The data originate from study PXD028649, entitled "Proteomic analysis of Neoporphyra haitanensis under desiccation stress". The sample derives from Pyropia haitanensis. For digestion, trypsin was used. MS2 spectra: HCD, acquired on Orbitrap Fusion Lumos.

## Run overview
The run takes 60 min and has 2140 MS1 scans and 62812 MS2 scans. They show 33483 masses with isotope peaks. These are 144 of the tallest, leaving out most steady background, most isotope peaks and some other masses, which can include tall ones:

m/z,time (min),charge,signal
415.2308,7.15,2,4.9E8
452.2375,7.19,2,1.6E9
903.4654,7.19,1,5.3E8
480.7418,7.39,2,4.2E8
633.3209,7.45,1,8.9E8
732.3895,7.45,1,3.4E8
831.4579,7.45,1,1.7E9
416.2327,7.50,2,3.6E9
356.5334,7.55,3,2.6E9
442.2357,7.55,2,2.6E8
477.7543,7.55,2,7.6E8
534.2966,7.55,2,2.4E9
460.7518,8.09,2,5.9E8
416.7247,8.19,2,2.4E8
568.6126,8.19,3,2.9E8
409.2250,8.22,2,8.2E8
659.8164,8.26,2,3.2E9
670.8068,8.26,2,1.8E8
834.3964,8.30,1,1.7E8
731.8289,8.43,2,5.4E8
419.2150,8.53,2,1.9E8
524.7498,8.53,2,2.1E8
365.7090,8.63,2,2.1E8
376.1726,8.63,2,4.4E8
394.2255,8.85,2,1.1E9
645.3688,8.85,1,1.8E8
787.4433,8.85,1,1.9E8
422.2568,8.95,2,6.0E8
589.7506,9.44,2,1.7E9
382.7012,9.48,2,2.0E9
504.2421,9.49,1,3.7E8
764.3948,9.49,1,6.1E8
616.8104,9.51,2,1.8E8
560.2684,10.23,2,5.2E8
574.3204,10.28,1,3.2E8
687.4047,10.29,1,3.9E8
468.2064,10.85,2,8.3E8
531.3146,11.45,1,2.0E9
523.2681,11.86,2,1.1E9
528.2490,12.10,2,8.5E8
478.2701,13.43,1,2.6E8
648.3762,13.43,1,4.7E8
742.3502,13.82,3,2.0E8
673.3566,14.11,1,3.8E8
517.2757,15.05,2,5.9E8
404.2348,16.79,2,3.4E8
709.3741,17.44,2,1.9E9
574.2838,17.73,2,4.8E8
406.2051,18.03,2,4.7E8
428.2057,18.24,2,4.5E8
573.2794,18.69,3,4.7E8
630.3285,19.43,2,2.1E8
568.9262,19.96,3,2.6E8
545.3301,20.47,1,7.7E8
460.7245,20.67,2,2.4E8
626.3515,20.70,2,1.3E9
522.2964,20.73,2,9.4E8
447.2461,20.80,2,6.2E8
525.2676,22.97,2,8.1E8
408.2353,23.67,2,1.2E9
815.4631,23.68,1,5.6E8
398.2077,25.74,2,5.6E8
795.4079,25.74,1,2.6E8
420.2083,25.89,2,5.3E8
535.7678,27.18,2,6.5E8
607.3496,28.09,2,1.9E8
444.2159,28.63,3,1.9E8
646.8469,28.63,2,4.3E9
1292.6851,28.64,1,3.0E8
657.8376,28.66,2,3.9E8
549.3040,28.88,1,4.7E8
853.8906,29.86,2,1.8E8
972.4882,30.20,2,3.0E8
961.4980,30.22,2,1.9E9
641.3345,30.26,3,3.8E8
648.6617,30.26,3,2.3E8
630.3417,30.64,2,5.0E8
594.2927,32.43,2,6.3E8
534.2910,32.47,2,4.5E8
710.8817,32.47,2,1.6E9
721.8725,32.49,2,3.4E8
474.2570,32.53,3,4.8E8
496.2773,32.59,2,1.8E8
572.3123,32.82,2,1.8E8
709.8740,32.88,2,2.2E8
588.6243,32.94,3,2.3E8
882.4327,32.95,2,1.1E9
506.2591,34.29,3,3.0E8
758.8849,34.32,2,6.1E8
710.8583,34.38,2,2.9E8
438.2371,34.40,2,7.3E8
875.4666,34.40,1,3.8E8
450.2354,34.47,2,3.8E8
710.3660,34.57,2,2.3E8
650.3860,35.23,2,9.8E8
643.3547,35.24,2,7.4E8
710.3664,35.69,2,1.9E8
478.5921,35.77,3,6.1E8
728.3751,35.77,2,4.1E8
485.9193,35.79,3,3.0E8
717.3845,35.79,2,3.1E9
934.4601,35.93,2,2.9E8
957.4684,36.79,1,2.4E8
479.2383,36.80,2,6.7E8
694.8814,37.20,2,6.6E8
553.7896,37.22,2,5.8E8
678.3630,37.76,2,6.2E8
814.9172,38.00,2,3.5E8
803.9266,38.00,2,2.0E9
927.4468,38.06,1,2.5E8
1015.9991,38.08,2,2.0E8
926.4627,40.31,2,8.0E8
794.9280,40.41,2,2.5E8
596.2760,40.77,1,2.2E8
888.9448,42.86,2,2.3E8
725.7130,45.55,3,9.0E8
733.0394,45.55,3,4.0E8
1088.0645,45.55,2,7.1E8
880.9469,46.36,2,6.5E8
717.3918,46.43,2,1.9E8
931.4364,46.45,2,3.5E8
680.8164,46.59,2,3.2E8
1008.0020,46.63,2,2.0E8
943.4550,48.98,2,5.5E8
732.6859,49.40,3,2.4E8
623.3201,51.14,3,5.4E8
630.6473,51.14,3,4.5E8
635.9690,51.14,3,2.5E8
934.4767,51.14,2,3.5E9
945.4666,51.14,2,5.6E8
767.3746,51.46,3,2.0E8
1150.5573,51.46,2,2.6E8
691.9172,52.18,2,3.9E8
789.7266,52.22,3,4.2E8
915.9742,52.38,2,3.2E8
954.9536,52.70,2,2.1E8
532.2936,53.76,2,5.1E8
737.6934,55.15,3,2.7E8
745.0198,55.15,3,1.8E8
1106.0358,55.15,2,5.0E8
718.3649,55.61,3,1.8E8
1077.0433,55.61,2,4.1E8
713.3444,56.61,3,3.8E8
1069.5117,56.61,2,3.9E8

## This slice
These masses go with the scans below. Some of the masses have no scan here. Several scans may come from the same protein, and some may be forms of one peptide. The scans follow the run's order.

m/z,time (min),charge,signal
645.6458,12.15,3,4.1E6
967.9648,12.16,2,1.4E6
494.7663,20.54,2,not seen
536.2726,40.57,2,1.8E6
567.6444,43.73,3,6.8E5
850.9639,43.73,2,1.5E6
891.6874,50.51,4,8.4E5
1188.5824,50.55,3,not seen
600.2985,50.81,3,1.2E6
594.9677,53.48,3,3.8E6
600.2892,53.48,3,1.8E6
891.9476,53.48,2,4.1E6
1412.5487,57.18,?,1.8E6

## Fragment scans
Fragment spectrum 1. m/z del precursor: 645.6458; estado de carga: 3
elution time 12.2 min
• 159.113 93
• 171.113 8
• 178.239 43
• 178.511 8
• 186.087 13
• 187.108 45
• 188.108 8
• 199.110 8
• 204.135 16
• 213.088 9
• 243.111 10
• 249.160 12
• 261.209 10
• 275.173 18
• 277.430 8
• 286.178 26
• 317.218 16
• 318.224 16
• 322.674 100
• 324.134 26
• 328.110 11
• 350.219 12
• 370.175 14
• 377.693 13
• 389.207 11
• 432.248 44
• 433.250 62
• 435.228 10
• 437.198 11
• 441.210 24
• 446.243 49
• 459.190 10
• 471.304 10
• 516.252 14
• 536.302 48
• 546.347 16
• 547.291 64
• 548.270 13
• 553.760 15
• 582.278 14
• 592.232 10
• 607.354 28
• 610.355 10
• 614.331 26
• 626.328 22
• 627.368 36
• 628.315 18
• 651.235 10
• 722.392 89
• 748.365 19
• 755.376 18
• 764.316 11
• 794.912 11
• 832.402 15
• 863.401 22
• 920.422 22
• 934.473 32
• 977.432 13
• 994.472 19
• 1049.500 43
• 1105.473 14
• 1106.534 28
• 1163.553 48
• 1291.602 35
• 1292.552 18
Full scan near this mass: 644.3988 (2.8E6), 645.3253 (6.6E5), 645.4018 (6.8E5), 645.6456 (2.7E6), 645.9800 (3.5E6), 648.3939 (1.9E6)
Fragment annotation:
204.135,y2
275.173,y3
389.207,y4
446.243,y5
547.291,y6
322.674,y7²⁺
187.108,b2
286.178,b3
607.354,b6
722.392,b7
934.473,b9
1049.500,b10
1106.534,b11
553.760,b11²⁺
1163.553,b12
582.278,b12²⁺
1291.602,b13
626.328,y7-H2O
755.376,y8-NH3
377.693,y8-H2O²⁺
516.252,b10-H2O²⁺
159.113,a2
171.113,PT-CO internal
186.087,GQ internal
199.110,PT internal
213.088,DP internal
243.111,GGQ internal
324.134,HAD internal
350.219,VIH internal
370.175,PTGN internal
441.210,PTGNA internal
Sequence: SVVIHADPDDGGQPTGNAGK [near certain, 99%]
Source protein: Cu-Zn superoxide dismutase (K7WG90, Pyropia haitanensis)

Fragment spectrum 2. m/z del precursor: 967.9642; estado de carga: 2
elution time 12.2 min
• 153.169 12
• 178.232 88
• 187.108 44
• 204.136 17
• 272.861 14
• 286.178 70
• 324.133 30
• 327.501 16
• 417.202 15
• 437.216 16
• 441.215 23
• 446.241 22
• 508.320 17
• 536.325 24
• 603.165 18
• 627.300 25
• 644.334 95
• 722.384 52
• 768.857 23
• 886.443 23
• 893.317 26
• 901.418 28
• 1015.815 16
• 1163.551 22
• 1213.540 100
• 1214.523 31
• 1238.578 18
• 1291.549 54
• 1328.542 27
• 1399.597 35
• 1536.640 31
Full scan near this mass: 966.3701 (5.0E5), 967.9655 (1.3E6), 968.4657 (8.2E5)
Same neutral mass as scan 1, at another charge and at about the same time. Recurring here: that scan's b2, b3, b7, b12, y2 and y5.
Fragment annotation:
204.136,y2
446.241,y5
644.334,y7
886.443,y10
1213.540,y13
1399.597,y15
1536.640,y16
187.108,b2
286.178,b3
536.325,b5
722.384,b7
1163.551,b12
627.300,y7-NH3
324.133,HAD internal
437.216,IHAD internal
Sequence: SVVIHADPDDGGQPTGNAGK [near certain, 99%]
Source protein: Cu-Zn superoxide dismutase (K7WG90, Pyropia haitanensis)

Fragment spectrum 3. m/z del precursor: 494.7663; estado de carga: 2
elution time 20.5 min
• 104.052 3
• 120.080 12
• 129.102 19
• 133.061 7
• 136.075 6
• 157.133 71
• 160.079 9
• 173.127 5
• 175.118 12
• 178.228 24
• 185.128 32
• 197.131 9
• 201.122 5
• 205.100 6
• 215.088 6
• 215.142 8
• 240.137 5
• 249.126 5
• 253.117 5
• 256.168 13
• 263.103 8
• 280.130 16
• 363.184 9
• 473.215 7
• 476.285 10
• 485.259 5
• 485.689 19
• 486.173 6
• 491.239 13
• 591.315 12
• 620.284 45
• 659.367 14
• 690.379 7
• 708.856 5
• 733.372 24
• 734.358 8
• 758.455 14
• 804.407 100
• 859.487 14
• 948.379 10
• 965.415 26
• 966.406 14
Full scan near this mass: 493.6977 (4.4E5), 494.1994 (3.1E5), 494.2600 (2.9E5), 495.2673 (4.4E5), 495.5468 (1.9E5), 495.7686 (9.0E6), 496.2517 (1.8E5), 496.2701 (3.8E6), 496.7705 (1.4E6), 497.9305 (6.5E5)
Fragment annotation:
175.118,y1
363.184,y3
491.239,y4
620.284,y5
733.372,y6
804.407,y7
185.128,b2
256.168,b3
157.133,a2
104.052,M immonium
Sequence: AIAIEQGMR [near certain, 99%]
Source protein: Elongation factor Tu, chloroplastic (tufA, Q1XDK1, Pyropia yezoensis)

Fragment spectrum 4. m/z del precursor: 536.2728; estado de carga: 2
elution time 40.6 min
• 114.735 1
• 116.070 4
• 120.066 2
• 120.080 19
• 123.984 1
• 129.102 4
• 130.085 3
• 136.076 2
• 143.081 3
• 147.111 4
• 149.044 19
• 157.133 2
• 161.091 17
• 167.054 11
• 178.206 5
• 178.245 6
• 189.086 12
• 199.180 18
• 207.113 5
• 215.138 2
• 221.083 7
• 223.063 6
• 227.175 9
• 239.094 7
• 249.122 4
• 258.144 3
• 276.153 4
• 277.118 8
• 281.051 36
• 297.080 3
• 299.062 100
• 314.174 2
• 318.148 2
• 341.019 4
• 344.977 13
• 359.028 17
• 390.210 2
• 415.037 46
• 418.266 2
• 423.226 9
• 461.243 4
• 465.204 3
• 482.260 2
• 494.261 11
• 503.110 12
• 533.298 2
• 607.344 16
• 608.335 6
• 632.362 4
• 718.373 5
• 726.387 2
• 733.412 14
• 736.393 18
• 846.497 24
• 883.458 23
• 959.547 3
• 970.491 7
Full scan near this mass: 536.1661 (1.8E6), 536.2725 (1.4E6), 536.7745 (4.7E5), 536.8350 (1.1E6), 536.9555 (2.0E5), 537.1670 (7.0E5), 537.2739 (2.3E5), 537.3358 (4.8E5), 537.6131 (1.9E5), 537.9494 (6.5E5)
Fragment annotation:
147.111,y1
276.153,y2
423.226,y3
494.261,y4
607.344,y5
736.393,y6
883.458,y7
970.491,y8
189.086,b2
465.204,b4
129.102,y1-H2O
130.085,y1-NH3
258.144,y2-H2O
718.373,y6-H2O
318.148,b3-H2O
161.091,a2
314.174,ELA internal
461.243,FELA internal
120.080,F immonium
Sequence: TSFELAFEK [near certain, 99%]
Source protein: Uncharacterized protein (I4F81_000125, A0ACC3BJ22, Pyropia yezoensis)
Probable second peptide in the scan: IIITVDALSK [z=2] - b2 227.175, y4 418.266, y5 533.298, y6 632.362, y7 733.412, y8 846.497

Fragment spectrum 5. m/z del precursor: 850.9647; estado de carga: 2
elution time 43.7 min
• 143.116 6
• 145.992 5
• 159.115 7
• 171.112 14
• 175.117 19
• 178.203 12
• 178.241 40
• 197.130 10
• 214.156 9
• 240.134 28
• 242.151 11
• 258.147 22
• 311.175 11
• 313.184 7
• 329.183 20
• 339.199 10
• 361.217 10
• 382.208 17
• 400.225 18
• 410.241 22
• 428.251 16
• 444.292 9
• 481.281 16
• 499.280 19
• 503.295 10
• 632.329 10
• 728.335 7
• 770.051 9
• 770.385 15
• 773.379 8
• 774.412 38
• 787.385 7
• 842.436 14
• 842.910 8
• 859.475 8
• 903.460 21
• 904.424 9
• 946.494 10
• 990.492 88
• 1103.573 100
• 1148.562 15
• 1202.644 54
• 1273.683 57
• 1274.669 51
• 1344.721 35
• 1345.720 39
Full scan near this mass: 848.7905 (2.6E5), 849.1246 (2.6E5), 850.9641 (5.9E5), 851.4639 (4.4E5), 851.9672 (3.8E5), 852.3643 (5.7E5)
Fragment annotation:
175.117,y1
361.217,y3
774.412,y7
903.460,y8
990.492,y9
1103.573,y10
1202.644,y11
1273.683,y12
1344.721,y13
171.112,b2
258.147,b3
428.251,b5
499.280,b6
240.134,b3-H2O
339.199,b4-H2O
410.241,b5-H2O
481.281,b6-H2O
143.116,a2
842.436,prec-NH3²⁺
242.151,VAA internal
329.183,ASVA internal
1345.720,y13 isotope
Sequence: VASVAAVLSEGQEVSVR [near certain, 99%]
Source protein: Uncharacterized protein (I4F81_000125, A0ACC3BJ22, Pyropia yezoensis)

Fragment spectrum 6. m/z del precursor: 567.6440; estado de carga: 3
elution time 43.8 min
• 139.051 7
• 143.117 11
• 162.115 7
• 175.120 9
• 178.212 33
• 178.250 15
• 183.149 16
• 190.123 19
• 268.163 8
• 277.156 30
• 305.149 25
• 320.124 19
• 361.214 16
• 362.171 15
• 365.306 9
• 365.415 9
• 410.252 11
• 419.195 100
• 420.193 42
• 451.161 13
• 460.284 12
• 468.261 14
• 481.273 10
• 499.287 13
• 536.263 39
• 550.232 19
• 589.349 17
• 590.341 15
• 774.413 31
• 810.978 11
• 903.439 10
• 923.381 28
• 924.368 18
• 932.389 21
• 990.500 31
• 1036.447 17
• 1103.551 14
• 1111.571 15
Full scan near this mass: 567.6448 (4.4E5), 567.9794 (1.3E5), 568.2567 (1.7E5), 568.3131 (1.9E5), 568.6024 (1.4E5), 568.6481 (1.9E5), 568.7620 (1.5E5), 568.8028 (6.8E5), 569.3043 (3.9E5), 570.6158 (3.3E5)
Same neutral mass as scan 5, at another charge and at about the same time. The peaks in common include scan 5's b6, y1, y3, y7, y9 and y10.
Fragment annotation:
175.120,y1
361.214,y3
460.284,y4
774.413,y7
903.439,y8
990.500,y9
1103.551,y10
499.287,b6
481.273,b6-H2O
143.117,a2
Sequence: VASVAAVLSEGQEVSVR [near certain, 99%]
Source protein: Uncharacterized protein (I4F81_000125, A0ACC3BJ22, Pyropia yezoensis)

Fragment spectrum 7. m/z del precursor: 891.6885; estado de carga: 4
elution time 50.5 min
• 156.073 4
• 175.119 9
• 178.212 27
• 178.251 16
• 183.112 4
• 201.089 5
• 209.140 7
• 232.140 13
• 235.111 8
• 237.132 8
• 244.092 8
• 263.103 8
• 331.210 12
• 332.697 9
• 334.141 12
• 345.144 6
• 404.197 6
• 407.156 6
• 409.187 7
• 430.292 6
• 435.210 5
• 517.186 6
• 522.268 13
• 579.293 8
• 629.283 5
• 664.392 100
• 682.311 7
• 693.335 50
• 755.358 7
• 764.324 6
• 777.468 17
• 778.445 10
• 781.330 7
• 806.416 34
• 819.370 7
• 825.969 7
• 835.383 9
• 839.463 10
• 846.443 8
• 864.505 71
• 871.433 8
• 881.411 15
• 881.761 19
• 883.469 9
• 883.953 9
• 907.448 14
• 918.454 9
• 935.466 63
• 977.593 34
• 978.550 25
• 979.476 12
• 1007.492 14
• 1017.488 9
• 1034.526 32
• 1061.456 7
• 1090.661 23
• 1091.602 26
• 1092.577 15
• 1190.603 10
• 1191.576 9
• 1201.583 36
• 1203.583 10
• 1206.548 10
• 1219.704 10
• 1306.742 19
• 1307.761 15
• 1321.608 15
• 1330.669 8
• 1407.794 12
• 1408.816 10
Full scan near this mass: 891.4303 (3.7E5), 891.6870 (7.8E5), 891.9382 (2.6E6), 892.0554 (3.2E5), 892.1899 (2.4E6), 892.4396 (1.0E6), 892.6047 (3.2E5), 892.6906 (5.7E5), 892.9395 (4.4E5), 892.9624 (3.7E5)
Fragment annotation:
175.119,y1
232.140,y2
331.210,y3
664.392,y6
332.697,y6²⁺
777.468,y7
864.505,y8
977.593,y9
1090.661,y10
1219.704,y11
1306.742,y12
1407.794,y13
237.132,b2
409.187,b4
522.268,b5
579.293,b6
693.335,b7
806.416,b8
935.466,b9
1034.526,b10
1321.608,b13
1017.488,b10-NH3
209.140,a2
201.089,AE internal
244.092,DQ internal
407.156,YDQ internal
Sequence: HVGDLGNIEVGDDQTAEYDQTSELISLPHVVGR [near certain, 99%]
Source protein: Cu-Zn superoxide dismutase (K7WG90, Pyropia haitanensis)

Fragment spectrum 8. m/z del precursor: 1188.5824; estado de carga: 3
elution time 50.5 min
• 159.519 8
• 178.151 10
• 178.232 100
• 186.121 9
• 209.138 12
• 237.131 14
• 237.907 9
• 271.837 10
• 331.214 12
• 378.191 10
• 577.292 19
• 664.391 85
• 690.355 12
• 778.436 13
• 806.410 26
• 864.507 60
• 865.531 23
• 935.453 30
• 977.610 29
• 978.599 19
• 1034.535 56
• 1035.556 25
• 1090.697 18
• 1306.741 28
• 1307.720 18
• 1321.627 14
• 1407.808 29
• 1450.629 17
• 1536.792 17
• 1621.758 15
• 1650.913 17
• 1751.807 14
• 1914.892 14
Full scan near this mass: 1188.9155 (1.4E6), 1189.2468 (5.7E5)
Same neutral mass as scan 7, in a different charge state and at about the same time. Recurring here: that scan's b10, b13, y3, y6, y8, y9, y12 and y13.
Fragment annotation:
331.214,y3
664.391,y6
864.507,y8
977.610,y9
1090.697,y10
1306.741,y12
1407.808,y13
1650.913,y15
237.131,b2
806.410,b8
935.453,b9
1034.535,b10
1321.627,b13
1621.758,b16
209.138,a2
Sequence: HVGDLGNIEVGDDQTAEYDQTSELISLPHVVGR [very likely, 90%]
Source protein: Cu-Zn superoxide dismutase (K7WG90, Pyropia haitanensis)

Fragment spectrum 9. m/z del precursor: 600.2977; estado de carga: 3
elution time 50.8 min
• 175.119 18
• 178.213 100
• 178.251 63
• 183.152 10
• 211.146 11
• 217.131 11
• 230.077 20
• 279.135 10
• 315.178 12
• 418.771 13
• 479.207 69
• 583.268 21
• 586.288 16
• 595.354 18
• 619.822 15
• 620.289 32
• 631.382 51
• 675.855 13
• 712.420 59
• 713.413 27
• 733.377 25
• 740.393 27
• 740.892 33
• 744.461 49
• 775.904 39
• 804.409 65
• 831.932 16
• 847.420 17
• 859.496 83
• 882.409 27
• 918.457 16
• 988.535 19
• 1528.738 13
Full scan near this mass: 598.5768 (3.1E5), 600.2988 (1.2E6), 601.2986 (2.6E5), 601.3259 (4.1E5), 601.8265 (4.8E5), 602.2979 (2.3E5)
Relative to scan 3, this peptide measures about 810.35 Da heavier. Shared peaks include that scan's y1, y5, y6 and y7.
Fragment annotation:
175.119,y1
620.289,y5
733.377,y6
804.409,y7
988.535,y9
740.393,y13²⁺
775.904,y14²⁺
882.409,b8
740.892,y13²⁺ isotope
Sequence: M(ox)TAELINAIAIEQGMR plus a sodium ion in place of a proton (+21.982 Da), site not determined [very likely, 90%]
Source protein: Elongation factor Tu, chloroplastic (tufA, Q1XDK1, Pyropia yezoensis)

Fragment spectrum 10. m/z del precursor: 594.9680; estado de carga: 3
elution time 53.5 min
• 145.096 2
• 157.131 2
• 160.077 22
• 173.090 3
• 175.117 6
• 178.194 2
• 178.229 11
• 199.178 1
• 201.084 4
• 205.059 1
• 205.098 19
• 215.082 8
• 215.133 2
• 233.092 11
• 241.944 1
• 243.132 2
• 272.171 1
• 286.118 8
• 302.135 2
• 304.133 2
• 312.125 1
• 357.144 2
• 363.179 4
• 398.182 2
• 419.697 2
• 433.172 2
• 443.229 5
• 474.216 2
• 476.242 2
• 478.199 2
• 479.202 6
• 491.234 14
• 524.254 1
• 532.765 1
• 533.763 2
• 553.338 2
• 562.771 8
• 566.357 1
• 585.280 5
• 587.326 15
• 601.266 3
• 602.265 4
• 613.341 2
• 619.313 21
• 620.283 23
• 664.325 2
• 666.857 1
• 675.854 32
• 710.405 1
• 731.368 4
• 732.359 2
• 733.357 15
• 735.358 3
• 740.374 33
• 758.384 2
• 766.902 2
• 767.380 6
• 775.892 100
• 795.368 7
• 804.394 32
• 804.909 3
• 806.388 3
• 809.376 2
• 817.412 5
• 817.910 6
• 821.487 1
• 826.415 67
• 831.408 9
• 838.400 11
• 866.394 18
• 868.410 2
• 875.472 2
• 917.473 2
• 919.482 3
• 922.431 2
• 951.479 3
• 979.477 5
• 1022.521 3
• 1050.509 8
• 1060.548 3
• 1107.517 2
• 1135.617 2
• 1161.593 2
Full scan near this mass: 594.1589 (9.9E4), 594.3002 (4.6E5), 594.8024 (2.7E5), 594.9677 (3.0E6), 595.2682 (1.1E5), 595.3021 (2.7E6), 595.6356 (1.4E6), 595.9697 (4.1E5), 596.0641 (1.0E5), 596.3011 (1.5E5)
Fragment annotation: nothing assigned
Sequence: unassigned

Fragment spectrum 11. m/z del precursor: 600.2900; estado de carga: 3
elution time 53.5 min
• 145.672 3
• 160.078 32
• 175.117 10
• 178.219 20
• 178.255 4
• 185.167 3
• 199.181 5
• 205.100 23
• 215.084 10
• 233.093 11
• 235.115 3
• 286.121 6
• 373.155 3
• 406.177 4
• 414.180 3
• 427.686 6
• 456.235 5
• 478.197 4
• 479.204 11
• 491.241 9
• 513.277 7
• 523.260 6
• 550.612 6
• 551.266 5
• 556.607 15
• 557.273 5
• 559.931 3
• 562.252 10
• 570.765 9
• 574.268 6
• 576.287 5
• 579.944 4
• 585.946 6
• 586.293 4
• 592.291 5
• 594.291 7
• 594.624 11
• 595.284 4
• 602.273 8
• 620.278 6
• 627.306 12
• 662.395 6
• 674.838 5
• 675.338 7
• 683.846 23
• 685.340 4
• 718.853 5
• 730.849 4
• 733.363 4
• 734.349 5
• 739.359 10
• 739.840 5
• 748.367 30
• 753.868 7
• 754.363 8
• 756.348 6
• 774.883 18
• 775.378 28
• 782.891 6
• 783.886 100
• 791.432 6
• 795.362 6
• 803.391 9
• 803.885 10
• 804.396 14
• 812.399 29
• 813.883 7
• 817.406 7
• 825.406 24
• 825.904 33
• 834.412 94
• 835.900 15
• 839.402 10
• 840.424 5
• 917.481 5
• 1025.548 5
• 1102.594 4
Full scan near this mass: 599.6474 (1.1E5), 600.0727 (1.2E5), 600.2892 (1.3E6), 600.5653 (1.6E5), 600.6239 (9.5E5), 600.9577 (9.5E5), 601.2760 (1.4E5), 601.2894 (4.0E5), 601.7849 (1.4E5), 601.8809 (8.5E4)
Fragment annotation: nothing assigned
Sequence: no reliable match

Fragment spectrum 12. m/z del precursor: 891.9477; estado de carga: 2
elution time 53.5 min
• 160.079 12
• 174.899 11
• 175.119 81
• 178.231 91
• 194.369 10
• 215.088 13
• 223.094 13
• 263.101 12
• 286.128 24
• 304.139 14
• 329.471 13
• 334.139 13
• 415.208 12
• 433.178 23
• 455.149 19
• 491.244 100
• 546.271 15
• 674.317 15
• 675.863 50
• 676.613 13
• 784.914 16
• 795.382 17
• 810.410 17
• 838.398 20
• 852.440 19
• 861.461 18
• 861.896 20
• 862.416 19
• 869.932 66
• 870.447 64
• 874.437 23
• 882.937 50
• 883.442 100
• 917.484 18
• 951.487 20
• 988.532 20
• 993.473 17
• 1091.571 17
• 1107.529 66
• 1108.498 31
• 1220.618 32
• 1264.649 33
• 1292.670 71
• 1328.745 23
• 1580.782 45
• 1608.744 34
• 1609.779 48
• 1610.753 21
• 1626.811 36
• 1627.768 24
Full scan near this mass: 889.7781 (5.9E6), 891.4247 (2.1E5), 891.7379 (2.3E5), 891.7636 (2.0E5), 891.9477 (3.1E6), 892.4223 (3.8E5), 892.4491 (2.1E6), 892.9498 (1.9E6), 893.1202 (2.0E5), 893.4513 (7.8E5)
Fragment annotation:
175.119,y1
491.244,y4
917.484,y8
988.532,y9
1328.745,y12
304.139,b3
455.149,b4
795.382,b7
1292.670,b12
1608.744,b15
215.088,b2-H2O
286.128,b3-H2O
1580.782,a15
882.937,prec-H2O²⁺
883.442,prec-NH3²⁺
Sequence: MTAELINAIAIEQGMR + a sodium ion in place of a proton (+21.982 Da) (site open) [long shot, 35%]
Source protein: Elongation factor Tu, chloroplastic (tufA, Q1XDK1, Pyropia yezoensis), if the peptide is right

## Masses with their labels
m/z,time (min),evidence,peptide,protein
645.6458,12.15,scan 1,SVVIHADPDDGGQPTGNAGK,Cu-Zn superoxide dismutase (K7WG90)
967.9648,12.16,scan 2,SVVIHADPDDGGQPTGNAGK,Cu-Zn superoxide dismutase (K7WG90)
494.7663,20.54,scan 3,AIAIEQGMR,tufA
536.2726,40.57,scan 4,TSFELAFEK,Uncharacterized protein (A0ACC3BJ22)
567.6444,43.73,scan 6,VASVAAVLSEGQEVSVR,Uncharacterized protein (A0ACC3BJ22)
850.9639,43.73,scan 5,VASVAAVLSEGQEVSVR,Uncharacterized protein (A0ACC3BJ22)
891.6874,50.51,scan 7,HVGDLGNIEVGDDQTAEYDQTSELISLPHVVGR,Cu-Zn superoxide dismutase (K7WG90)
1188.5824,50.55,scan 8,HVGDLGNIEVGDDQTAEYDQTSELISLPHVVGR,Cu-Zn superoxide dismutase (K7WG90)
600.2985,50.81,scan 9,"M(ox)TAELINAIAIEQGMR plus a sodium ion in place of a proton (+21.982 Da), site not determined",tufA
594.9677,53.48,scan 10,unknown,-
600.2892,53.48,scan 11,unknown,-
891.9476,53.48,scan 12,"MTAELINAIAIEQGMR and a sodium ion in place of a proton (+21.982 Da), position not fixed by the fragments (only a guess)","tufA, if the peptide is right"
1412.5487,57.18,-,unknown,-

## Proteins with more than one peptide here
- Scans 1, 2, 7 and 8: 2 peptides of Cu-Zn superoxide dismutase (K7WG90, Pyropia haitanensis). These scans cover residues 68-120 of its 134 residues.
- Scans 3 and 9: 2 peptides of Elongation factor Tu, chloroplastic (tufA, Q1XDK1, Pyropia yezoensis). These scans cover residues 374-389 of its 409 residues. Scan 12 may belong here too.
- Scans 4, 5 and 6: 2 peptides of Uncharacterized protein (I4F81_000125, A0ACC3BJ22, Pyropia yezoensis). These scans cover residues 212-228 and 276-284 of its 291 residues.